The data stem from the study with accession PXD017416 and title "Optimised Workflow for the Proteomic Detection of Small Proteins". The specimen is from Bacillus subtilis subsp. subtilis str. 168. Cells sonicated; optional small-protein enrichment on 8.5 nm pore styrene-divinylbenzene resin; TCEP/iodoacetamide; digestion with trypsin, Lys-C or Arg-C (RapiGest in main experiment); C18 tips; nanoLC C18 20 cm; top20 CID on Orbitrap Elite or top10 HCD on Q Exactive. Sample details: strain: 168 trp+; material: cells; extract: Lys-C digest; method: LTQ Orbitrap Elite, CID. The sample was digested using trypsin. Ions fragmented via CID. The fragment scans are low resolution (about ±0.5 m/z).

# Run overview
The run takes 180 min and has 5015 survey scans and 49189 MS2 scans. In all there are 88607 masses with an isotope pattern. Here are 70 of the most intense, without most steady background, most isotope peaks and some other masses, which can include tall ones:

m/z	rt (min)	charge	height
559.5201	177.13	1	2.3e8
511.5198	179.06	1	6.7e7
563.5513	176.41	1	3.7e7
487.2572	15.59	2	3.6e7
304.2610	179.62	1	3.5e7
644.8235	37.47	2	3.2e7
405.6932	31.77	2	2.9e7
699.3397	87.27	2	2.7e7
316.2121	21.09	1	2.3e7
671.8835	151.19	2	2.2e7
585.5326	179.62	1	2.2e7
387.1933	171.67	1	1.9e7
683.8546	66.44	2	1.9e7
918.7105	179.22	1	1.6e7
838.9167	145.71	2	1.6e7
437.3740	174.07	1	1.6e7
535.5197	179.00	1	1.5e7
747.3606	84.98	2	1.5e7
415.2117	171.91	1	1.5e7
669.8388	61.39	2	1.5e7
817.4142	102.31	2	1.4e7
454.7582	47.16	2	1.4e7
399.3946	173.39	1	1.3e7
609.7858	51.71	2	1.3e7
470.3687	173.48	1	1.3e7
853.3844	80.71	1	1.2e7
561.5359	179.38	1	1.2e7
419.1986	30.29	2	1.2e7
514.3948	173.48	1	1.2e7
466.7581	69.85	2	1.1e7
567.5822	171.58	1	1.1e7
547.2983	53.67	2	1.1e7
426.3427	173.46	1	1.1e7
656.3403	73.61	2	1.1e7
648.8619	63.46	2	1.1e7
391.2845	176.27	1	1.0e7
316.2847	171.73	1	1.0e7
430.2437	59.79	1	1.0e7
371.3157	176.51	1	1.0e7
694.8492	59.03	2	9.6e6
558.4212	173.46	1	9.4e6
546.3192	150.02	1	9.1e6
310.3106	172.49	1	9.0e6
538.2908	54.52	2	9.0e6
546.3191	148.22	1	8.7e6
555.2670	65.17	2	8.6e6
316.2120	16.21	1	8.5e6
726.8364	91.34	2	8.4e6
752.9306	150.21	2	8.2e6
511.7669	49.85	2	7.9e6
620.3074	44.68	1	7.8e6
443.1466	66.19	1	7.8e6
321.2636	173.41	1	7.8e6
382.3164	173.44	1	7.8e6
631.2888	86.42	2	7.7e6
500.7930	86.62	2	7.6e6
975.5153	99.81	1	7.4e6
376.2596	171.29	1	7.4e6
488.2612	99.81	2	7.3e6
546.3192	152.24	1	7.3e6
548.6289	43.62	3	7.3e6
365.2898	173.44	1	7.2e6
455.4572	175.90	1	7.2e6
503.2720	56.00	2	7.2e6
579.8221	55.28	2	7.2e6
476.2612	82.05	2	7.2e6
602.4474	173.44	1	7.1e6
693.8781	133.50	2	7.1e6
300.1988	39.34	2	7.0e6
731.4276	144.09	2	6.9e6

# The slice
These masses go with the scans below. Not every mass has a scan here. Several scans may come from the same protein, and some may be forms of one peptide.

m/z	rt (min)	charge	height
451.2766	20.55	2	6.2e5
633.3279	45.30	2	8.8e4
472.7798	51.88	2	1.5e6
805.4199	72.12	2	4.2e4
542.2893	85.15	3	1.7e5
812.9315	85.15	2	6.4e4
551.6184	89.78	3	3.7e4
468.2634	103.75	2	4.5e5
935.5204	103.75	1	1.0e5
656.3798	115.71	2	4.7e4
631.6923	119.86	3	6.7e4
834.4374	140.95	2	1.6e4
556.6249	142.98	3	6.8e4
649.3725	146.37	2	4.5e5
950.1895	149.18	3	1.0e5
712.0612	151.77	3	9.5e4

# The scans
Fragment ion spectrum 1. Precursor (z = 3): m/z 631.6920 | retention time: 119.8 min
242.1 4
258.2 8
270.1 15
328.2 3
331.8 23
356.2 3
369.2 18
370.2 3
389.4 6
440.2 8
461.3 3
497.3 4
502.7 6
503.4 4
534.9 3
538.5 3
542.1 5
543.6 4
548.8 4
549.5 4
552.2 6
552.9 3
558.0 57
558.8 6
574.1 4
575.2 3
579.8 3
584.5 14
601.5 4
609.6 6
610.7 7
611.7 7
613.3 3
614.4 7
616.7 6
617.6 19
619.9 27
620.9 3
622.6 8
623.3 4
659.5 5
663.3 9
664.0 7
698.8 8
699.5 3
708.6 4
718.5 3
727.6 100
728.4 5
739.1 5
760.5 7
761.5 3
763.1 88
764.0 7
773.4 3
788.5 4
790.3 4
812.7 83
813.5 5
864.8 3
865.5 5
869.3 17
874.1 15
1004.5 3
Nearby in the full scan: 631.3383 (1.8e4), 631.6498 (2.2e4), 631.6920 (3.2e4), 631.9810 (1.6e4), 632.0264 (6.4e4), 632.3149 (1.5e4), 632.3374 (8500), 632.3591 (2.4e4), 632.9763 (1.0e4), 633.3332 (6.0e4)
Assignment: (+43.01)-LIVAGASAYPRTIDFKK
How sure: 85%
Could also be: something else (confidence 15%)
Protein: Serine hydroxymethyltransferase (glyA, P39148)
Marked peaks: 270.1 is b2, 369.2 is b3, 370.2 is b3 M+1, 440.2 is b4, 497.3 is b5, 502.7 is y8^2+, 584.5 is y9^2+, 619.9 is y10^2+, 663.3 is y11^2+, 698.8 is y12^2+, 727.6 is y13^2+, 763.1 is y14^2+, 812.7 is y15^2+, 869.3 is y16^2+, 874.1 is b16^2+, 1004.5 is y8

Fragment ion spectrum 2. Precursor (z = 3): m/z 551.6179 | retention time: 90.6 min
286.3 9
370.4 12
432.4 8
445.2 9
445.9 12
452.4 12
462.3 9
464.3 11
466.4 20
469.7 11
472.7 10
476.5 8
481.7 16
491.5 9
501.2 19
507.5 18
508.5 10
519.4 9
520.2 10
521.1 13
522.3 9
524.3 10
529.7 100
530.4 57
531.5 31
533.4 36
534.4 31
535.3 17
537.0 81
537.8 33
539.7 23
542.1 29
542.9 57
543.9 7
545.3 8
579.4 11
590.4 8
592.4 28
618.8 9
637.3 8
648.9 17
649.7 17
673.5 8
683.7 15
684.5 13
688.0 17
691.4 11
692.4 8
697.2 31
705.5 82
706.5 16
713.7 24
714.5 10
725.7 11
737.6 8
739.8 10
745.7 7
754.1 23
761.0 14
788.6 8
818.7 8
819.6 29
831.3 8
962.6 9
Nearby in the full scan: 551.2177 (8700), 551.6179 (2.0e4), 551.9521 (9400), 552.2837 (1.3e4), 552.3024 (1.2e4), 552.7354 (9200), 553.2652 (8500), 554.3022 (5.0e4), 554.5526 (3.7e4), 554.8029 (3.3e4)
Assignment: (+43.01)-HLPAQDEQVFNAIK
How sure: 85%
Could also be: something else (confidence 15%)
Protein: Serine hydroxymethyltransferase (glyA, P39148)
Marked peaks: 462.3 is b4, 590.4 is b5, 592.4 is y5, 673.5 is y6-H2O, 691.4 is y6, 697.2 is b12^2+, 705.5 is b6, 706.5 is b6 M+1, 754.1 is b13^2+, 819.6 is y7, 962.6 is b8

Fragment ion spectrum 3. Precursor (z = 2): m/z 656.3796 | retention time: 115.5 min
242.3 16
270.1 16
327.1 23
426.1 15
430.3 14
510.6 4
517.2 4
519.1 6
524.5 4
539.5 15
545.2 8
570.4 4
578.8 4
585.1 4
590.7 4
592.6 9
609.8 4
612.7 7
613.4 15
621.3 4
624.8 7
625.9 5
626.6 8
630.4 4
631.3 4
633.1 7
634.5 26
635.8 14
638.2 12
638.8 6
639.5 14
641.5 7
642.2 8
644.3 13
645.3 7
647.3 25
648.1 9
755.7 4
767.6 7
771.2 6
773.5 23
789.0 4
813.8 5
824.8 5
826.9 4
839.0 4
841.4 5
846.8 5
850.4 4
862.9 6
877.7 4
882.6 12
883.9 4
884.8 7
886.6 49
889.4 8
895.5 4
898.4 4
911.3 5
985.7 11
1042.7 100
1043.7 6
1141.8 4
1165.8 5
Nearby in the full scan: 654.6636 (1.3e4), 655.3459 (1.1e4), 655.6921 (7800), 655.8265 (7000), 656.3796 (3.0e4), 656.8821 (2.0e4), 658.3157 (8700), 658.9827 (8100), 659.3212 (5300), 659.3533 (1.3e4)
Assignment: (+57.02)-IVGVLDIDSPVK
How sure: 90%
Protein: Protein YtsP (ytsP, O34553)
Marked peaks: 242.3 is a2, 430.3 is y4, 539.5 is b5, 641.5 is y6-NH3, 647.3 is precursor-H2O^2+, 767.6 is b7, 773.5 is y7, 882.6 is b8, 886.6 is y8, 985.7 is y9, 1042.7 is y10, 1043.7 is y10 M+1, 1141.8 is y11, 1165.8 is b11

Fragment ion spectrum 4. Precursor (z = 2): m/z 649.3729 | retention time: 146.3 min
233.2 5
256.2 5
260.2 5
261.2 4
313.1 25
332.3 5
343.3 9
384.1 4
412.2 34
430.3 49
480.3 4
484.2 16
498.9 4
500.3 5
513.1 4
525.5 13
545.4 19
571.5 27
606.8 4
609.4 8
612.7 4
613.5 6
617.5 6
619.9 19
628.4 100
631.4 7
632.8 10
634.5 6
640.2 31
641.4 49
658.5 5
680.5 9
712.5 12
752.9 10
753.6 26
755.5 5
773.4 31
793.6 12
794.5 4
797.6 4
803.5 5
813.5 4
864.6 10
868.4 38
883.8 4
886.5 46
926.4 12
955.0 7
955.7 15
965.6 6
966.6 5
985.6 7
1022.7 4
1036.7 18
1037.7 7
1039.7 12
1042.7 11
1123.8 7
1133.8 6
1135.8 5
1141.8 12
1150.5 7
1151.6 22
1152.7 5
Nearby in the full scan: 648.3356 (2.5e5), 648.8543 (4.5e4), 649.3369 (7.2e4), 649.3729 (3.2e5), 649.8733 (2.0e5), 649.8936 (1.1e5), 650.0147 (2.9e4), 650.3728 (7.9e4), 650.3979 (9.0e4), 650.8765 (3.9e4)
Relative to scan 3, this peptide measures about 14.01 Da lighter. Shared peaks include scan 3's y4, y7, y8, y9, y10 and y11. Shifted by that mass: scan 3's b5 to 525.5, b7 to 753.6, b8 to 868.4, b11 to 1151.6.
Assignment: (+43.01)-IVGVLDIDSPVK
How sure: 90%
Protein: Protein YtsP (ytsP, O34553)
Marked peaks: 256.2 is b2, 313.1 is b3, 343.3 is y3, 412.2 is b4, 430.3 is y4, 525.5 is b5, 545.4 is y5, 571.5 is y11^2+, 658.5 is y6, 753.6 is b7, 755.5 is y7-H2O, 773.4 is y7, 868.4 is b8, 886.5 is y8, 955.7 is b9, 985.6 is y9, 1042.7 is y10, 1141.8 is y11, 1151.6 is b11, 1152.7 is b11 M+1

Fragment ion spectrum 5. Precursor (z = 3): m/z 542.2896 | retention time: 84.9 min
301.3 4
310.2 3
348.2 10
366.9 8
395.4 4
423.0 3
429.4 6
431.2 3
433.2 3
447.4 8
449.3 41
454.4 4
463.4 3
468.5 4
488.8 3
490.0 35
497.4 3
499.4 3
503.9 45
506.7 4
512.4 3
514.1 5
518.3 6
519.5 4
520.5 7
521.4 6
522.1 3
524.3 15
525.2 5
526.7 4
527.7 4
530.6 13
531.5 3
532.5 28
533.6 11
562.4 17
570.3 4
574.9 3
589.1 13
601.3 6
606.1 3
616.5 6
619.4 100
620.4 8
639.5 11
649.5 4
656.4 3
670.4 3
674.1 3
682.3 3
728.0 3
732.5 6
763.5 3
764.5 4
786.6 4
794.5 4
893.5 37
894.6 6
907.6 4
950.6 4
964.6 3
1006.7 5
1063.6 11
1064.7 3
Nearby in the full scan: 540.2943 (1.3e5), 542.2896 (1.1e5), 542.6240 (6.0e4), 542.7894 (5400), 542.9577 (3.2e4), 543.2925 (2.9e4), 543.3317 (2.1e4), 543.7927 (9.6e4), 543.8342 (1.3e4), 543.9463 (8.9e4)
Assignment: VAEHVLDEIGITSNK
How sure: 99%
Protein: Serine hydroxymethyltransferase (glyA, P39148)
Marked peaks: 348.2 is y3, 366.9 is y7^2+, 447.4 is b8^2+, 449.3 is y4, 488.8 is y9^2+, 503.9 is b9^2+, 518.3 is b5-H2O, 532.5 is b10^2+, 562.4 is y5, 589.1 is b11^2+, 601.3 is y6-H2O, 619.4 is y6, 620.4 is y6 M+1, 639.5 is b12^2+, 649.5 is b6, 728.0 is y13^2+, 732.5 is y7, 763.5 is y14^2+, 764.5 is b7, 893.5 is b8, 894.6 is b8 M+1, 1006.7 is b9, 1063.6 is b10, 1064.7 is b10 M+1

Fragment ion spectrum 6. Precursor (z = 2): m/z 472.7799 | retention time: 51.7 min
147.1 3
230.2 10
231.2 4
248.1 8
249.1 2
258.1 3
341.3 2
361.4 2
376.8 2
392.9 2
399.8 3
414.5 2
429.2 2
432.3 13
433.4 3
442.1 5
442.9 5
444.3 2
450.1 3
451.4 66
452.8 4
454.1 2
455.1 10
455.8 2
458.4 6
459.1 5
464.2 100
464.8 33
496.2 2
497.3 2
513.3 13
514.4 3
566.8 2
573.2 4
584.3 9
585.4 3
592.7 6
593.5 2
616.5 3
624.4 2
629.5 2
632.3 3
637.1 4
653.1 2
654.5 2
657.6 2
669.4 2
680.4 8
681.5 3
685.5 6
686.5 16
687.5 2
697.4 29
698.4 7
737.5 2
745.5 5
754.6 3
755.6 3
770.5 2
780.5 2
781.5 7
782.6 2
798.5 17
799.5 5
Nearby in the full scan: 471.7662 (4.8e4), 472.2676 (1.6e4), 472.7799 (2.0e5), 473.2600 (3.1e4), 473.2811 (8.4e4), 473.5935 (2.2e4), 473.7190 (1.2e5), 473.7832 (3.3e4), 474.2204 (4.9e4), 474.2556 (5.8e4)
Assignment: (+43.01)-RLAEALTK
How sure: 85%
Could also be: something else (confidence 15%)
Protein: Serine hydroxymethyltransferase (glyA, P39148)
Marked peaks: 147.1 is y1, 230.2 is y2-H2O, 248.1 is y2, 432.3 is y4, 433.4 is y4 M+1, 464.2 is precursor-H2O^2+, 513.3 is b4, 514.4 is b4 M+1, 584.3 is b5, 585.4 is b5 M+1, 632.3 is y6, 669.4 is a6, 680.4 is b6-NH3, 681.5 is b6-NH3 M+1, 697.4 is b6, 698.4 is b6 M+1, 745.5 is y7, 770.5 is a7, 780.5 is b7-H2O, 781.5 is b7-NH3, 782.6 is b7-NH3 M+1, 798.5 is b7, 799.5 is b7 M+1

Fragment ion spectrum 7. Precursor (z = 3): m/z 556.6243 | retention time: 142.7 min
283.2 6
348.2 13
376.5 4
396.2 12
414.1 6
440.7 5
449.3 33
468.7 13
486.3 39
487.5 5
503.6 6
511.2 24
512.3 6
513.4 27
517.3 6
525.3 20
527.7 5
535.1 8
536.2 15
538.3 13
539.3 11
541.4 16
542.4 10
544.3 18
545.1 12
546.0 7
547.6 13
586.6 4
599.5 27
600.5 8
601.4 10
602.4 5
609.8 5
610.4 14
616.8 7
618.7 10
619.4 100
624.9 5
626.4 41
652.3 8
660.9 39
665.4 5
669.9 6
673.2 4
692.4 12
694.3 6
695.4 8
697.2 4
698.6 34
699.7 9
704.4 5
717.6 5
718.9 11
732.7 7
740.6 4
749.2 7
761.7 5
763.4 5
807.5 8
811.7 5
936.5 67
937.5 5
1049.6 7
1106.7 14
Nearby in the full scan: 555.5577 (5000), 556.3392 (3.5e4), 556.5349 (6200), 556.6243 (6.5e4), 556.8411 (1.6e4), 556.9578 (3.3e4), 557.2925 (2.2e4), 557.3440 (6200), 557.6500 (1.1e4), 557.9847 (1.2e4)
Against scan 5, the neutral mass is about 43.00 Da heavier. The peaks in common include that scan's y3, y4, y6 and y14^2+. Shifted by that mass, divided by the ion's charge: that scan's b6 to 692.4, b7 to 807.5, b8 to 936.5, b8^2+ to 468.7, b9 to 1049.6.
Assignment: (+43.01)-VAEHVLDEIGITSNK
How sure: 65%
Could also be: something else (confidence 35%)
Protein: Serine hydroxymethyltransferase (glyA, P39148), if the peptide is right
Marked peaks: 348.2 is y3, 449.3 is y4, 468.7 is b8^2+, 525.3 is b9^2+, 544.3 is y5-H2O, 601.4 is y6-H2O or b11-H2O^2+, 610.4 is b11^2+, 619.4 is y6, 660.9 is b12^2+, 692.4 is b6, 695.4 is b13-H2O^2+, 704.4 is b13^2+, 718.9 is y13-H2O^2+, 763.4 is y14^2+, 807.5 is b7, 936.5 is b8, 937.5 is b8 M+1, 1049.6 is b9, 1106.7 is b10

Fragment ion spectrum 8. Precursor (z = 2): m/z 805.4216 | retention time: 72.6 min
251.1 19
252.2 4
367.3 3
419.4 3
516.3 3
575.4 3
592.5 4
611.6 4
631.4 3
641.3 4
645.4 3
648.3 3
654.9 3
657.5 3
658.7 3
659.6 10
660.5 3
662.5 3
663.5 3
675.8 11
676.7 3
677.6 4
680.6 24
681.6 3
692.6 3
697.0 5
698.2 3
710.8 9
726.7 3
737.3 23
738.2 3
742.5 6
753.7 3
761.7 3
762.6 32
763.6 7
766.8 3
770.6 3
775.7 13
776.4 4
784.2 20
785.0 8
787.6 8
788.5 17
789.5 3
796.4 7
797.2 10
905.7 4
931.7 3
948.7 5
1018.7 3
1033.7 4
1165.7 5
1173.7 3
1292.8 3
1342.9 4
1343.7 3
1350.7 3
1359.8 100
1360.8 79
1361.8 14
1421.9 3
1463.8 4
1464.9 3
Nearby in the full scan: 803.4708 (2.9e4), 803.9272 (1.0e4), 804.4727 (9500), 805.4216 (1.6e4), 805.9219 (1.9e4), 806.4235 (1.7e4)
Compared with scan 2, the neutral mass is about 43.00 Da lighter. Recurring here: that scan's y5. Moved by the same mass, divided by the ion's charge: that scan's b4 to 419.4, b6 to 662.5, b12^2+ to 675.8.
Assignment: HLPAQDEQVFNAIK
How sure: 99%
Protein: Serine hydroxymethyltransferase (glyA, P39148)
Marked peaks: 251.1 is b2, 419.4 is b4, 575.4 is y5-NH3, 592.5 is y5, 645.4 is b6-NH3, 662.5 is b6, 675.8 is b12^2+, 680.6 is y12^2+, 737.3 is y13^2+, 931.7 is y8-NH3, 948.7 is y8, 1018.7 is b9, 1165.7 is b10, 1173.7 is y10-H2O, 1342.9 is y12-NH3, 1343.7 is y12-NH3 M+1, 1350.7 is b12, 1359.8 is y12, 1360.8 is y12 M+1, 1463.8 is b13, 1464.9 is b13 M+1

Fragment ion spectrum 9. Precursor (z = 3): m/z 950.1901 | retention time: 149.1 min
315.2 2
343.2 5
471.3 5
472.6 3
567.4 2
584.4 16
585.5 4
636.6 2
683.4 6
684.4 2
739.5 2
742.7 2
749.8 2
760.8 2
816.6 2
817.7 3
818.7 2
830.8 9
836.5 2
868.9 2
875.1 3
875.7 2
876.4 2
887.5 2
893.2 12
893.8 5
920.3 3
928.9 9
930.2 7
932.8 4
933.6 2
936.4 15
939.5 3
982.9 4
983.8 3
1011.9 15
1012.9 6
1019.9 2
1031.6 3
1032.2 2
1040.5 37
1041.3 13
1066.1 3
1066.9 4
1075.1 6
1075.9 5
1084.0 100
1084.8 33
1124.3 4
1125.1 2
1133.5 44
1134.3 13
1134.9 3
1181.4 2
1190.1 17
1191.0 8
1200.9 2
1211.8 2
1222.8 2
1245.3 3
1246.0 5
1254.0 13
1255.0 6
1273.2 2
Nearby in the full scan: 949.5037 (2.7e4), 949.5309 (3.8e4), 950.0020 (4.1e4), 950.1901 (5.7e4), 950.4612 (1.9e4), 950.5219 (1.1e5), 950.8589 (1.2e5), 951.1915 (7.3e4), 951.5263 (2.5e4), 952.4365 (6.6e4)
Assignment: (+43.01)-EGIQLVSGGTDNHLILVDLRSLGLTGK
How sure: 90%
Protein: Serine hydroxymethyltransferase (glyA, P39148)
Marked peaks: 315.2 is a3, 343.2 is b3, 471.3 is b4, 584.4 is b5, 585.5 is b5 M+1, 683.4 is b6, 684.4 is b6 M+1, 875.1 is y16^2+, 893.2 is y26^3+, 932.8 is y17^2+, 1011.9 is y19^2+, 1040.5 is y20^2+, 1084.0 is y21^2+, 1133.5 is y22^2+, 1190.1 is y23^2+, 1254.0 is y24^2+

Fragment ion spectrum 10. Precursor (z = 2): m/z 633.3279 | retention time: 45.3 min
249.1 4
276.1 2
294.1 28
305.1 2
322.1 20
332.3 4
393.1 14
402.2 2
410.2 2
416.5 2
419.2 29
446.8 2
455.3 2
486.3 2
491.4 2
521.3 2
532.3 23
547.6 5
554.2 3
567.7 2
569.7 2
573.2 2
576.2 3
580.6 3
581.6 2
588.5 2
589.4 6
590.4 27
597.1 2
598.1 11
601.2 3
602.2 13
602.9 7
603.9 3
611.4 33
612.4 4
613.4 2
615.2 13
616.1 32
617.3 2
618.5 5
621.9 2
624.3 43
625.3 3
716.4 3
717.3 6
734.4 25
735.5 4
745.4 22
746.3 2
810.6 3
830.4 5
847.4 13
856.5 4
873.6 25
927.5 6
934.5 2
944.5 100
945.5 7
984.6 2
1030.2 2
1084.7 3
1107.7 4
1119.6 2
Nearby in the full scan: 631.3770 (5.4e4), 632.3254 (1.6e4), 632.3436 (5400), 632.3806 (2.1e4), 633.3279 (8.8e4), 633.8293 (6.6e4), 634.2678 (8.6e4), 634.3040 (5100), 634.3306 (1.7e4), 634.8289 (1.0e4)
Assignment: (+57.02)-TYAQNVISNAK
How sure: 75%
Could also be: something else (confidence 25%)
Protein: Serine hydroxymethyltransferase (glyA, P39148), if the peptide is right
Marked peaks: 294.1 is a2, 322.1 is b2, 332.3 is y3, 393.1 is b3, 402.2 is y4-NH3, 419.2 is y4, 521.3 is b4, 532.3 is y5, 554.2 is y10^2+, 624.3 is precursor-H2O^2+, 716.4 is b6-H2O, 717.3 is b6-NH3, 734.4 is b6, 735.5 is b6 M+1, 745.4 is y7, 746.3 is y7 M+1, 830.4 is b7-NH3, 847.4 is b7, 856.5 is y8-NH3, 873.6 is y8, 927.5 is y9-NH3, 934.5 is b8, 944.5 is y9, 945.5 is y9 M+1, 1107.7 is y10, 1119.6 is b10

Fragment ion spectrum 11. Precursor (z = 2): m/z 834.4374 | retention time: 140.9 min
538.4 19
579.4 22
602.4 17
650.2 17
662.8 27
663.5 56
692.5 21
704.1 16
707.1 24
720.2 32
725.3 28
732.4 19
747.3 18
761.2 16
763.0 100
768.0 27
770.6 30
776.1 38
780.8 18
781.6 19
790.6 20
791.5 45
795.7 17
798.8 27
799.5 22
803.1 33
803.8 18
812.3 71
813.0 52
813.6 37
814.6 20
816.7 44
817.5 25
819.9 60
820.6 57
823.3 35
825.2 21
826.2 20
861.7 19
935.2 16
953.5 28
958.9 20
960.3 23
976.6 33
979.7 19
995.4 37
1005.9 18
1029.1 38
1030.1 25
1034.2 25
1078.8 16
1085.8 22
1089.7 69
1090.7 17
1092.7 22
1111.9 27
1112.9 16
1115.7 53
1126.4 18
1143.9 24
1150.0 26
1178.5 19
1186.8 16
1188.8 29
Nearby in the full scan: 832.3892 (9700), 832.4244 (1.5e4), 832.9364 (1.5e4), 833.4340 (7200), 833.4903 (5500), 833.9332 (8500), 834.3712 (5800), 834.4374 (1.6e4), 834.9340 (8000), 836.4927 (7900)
Assignment: (+43.01)-VAEHVLDEIGITSNK
How sure: 85%
Could also be: something else (confidence 15%)
Protein: Serine hydroxymethyltransferase (glyA, P39148)
Marked peaks: 579.4 is b5, 602.4 is y6-NH3, 663.5 is y12^2+, 692.5 is b6, 732.4 is y7, 861.7 is y8, 976.6 is y9, 1089.7 is y10, 1090.7 is y10 M+1, 1188.8 is y11

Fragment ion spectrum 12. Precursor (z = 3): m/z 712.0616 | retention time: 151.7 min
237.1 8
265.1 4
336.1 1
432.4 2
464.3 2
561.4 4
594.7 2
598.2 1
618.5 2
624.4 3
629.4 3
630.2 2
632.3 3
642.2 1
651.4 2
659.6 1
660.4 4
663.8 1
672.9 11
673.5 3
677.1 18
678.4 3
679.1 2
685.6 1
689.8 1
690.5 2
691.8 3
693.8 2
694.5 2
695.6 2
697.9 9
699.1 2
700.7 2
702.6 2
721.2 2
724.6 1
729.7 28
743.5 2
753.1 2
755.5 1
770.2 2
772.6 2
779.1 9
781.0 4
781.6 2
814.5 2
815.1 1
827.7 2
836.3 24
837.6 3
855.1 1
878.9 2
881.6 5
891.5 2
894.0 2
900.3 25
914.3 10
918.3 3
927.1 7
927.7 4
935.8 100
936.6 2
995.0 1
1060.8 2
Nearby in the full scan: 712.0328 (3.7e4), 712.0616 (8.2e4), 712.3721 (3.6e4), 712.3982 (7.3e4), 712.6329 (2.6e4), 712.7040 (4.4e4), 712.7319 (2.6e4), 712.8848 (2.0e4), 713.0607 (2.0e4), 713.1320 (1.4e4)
Assignment: TYAQNVISNAK(+43.01)RLAEALTK
How sure: 85%
Could also be: something else (confidence 15%)
Protein: Serine hydroxymethyltransferase (glyA, P39148)
Marked peaks: 237.1 is a2, 265.1 is b2, 561.4 is y5, 629.4 is y11^2+, 632.3 is y6, 660.4 is b6-NH3, 672.9 is y12^2+, 677.1 is b6, 729.7 is y13^2+, 779.1 is y14^2+, 836.3 is y15^2+, 900.3 is y16^2+, 935.8 is y17^2+

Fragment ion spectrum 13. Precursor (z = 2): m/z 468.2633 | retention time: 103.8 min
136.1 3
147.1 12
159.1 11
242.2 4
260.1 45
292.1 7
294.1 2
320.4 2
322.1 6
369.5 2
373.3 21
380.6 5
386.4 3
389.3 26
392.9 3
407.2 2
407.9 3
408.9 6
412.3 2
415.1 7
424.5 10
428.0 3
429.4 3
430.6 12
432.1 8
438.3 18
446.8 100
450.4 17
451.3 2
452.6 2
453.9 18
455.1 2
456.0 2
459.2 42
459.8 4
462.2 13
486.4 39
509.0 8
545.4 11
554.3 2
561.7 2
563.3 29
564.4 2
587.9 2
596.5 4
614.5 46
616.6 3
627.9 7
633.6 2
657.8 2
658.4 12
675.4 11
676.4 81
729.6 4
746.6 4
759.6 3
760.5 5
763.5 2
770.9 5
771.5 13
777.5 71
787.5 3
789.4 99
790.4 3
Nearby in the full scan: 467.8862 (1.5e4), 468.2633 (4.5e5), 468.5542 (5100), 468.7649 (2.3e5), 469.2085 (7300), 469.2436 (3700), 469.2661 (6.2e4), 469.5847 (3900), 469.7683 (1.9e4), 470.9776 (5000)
Assignment: (+43.01)-DYQLLLK
How sure: 85%
Could also be: something else (confidence 15%)
Protein: Protein YtsP (ytsP, O34553)
Marked peaks: 136.1 is Imm-Y, 147.1 is y1, 159.1 is b1, 242.2 is y2-H2O, 260.1 is y2, 294.1 is a2, 322.1 is b2, 373.3 is y3, 389.3 is y6^2+, 432.1 is b3-H2O, 450.4 is b3, 451.3 is b3 M+1, 459.2 is precursor-H2O^2+, 486.4 is y4, 563.3 is b4, 564.4 is b4 M+1, 614.5 is y5, 658.4 is b5-H2O, 676.4 is b5, 760.5 is y6-NH3, 771.5 is b6-H2O, 777.5 is y6, 789.4 is b6, 790.4 is b6 M+1

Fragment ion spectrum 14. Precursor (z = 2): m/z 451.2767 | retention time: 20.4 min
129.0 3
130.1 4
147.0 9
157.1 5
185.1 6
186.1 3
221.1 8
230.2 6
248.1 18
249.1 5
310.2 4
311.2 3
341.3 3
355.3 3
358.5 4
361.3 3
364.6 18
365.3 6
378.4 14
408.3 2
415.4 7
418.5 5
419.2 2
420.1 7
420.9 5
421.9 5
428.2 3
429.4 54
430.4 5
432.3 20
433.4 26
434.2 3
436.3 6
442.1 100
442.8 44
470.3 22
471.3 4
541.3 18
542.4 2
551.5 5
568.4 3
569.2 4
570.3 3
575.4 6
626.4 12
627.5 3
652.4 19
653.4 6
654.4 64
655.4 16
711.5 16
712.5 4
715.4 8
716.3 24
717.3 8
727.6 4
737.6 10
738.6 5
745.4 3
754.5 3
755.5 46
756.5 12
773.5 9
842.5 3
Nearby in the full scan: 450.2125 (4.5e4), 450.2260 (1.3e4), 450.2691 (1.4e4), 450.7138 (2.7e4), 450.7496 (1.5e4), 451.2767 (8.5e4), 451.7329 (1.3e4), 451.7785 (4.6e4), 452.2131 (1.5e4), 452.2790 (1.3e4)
Against scan 6, the neutral mass is about 43.01 Da lighter. The peaks in common include scan 6's y1, y2, y4 and y7. Shifted by that mass: scan 6's b4 to 470.3, b5 to 541.3, b6 to 654.4, b7 to 755.5.
Assignment: RLAEALTK
How sure: 99%
Protein: Serine hydroxymethyltransferase (glyA, P39148)
Marked peaks: 130.1 is y1-NH3, 147.0 is y1, 230.2 is y2-H2O, 248.1 is y2, 341.3 is b3, 361.3 is y3, 378.4 is b7^2+, 432.3 is y4, 442.1 is precursor-H2O^2+, 470.3 is b4, 471.3 is b4 M+1, 541.3 is b5, 542.4 is b5 M+1, 626.4 is a6, 654.4 is b6, 655.4 is b6 M+1, 745.4 is y7, 755.5 is b7, 756.5 is b7 M+1

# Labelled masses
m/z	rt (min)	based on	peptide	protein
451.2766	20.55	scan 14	RLAEALTK	glyA
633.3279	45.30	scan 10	(+57.02)-TYAQNVISNAK (uncertain)	glyA, if the peptide is right
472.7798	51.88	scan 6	(+43.01)-RLAEALTK	glyA
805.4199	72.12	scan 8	HLPAQDEQVFNAIK	glyA
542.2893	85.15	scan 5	VAEHVLDEIGITSNK	glyA
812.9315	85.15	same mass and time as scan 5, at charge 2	VAEHVLDEIGITSNK	glyA
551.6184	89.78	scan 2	(+43.01)-HLPAQDEQVFNAIK	glyA
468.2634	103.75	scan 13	(+43.01)-DYQLLLK	ytsP
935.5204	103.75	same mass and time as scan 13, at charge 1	(+43.01)-DYQLLLK	ytsP
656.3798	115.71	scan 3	(+57.02)-IVGVLDIDSPVK	ytsP
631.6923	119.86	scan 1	(+43.01)-LIVAGASAYPRTIDFKK	glyA
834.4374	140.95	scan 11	(+43.01)-VAEHVLDEIGITSNK	glyA
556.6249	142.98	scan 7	(+43.01)-VAEHVLDEIGITSNK (uncertain)	glyA, if the peptide is right
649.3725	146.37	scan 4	(+43.01)-IVGVLDIDSPVK	ytsP
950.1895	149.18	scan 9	(+43.01)-EGIQLVSGGTDNHLILVDLRSLGLTGK	glyA
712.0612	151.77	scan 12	TYAQNVISNAK(+43.01)RLAEALTK	glyA

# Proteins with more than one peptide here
- Scans 1, 2, 5, 6, 8, 9, 11, 12 and 14: 6 peptides of Serine hydroxymethyltransferase (glyA, P39148). These scans cover residues 3-16, 166-182 and 280-340 of its 415 residues. Scans 7 and 10 may belong here too.
- Scans 3, 4 and 13: 2 peptides of Protein YtsP (ytsP, O34553). These scans cover residues 14-20 and 128-139 of its 163 residues.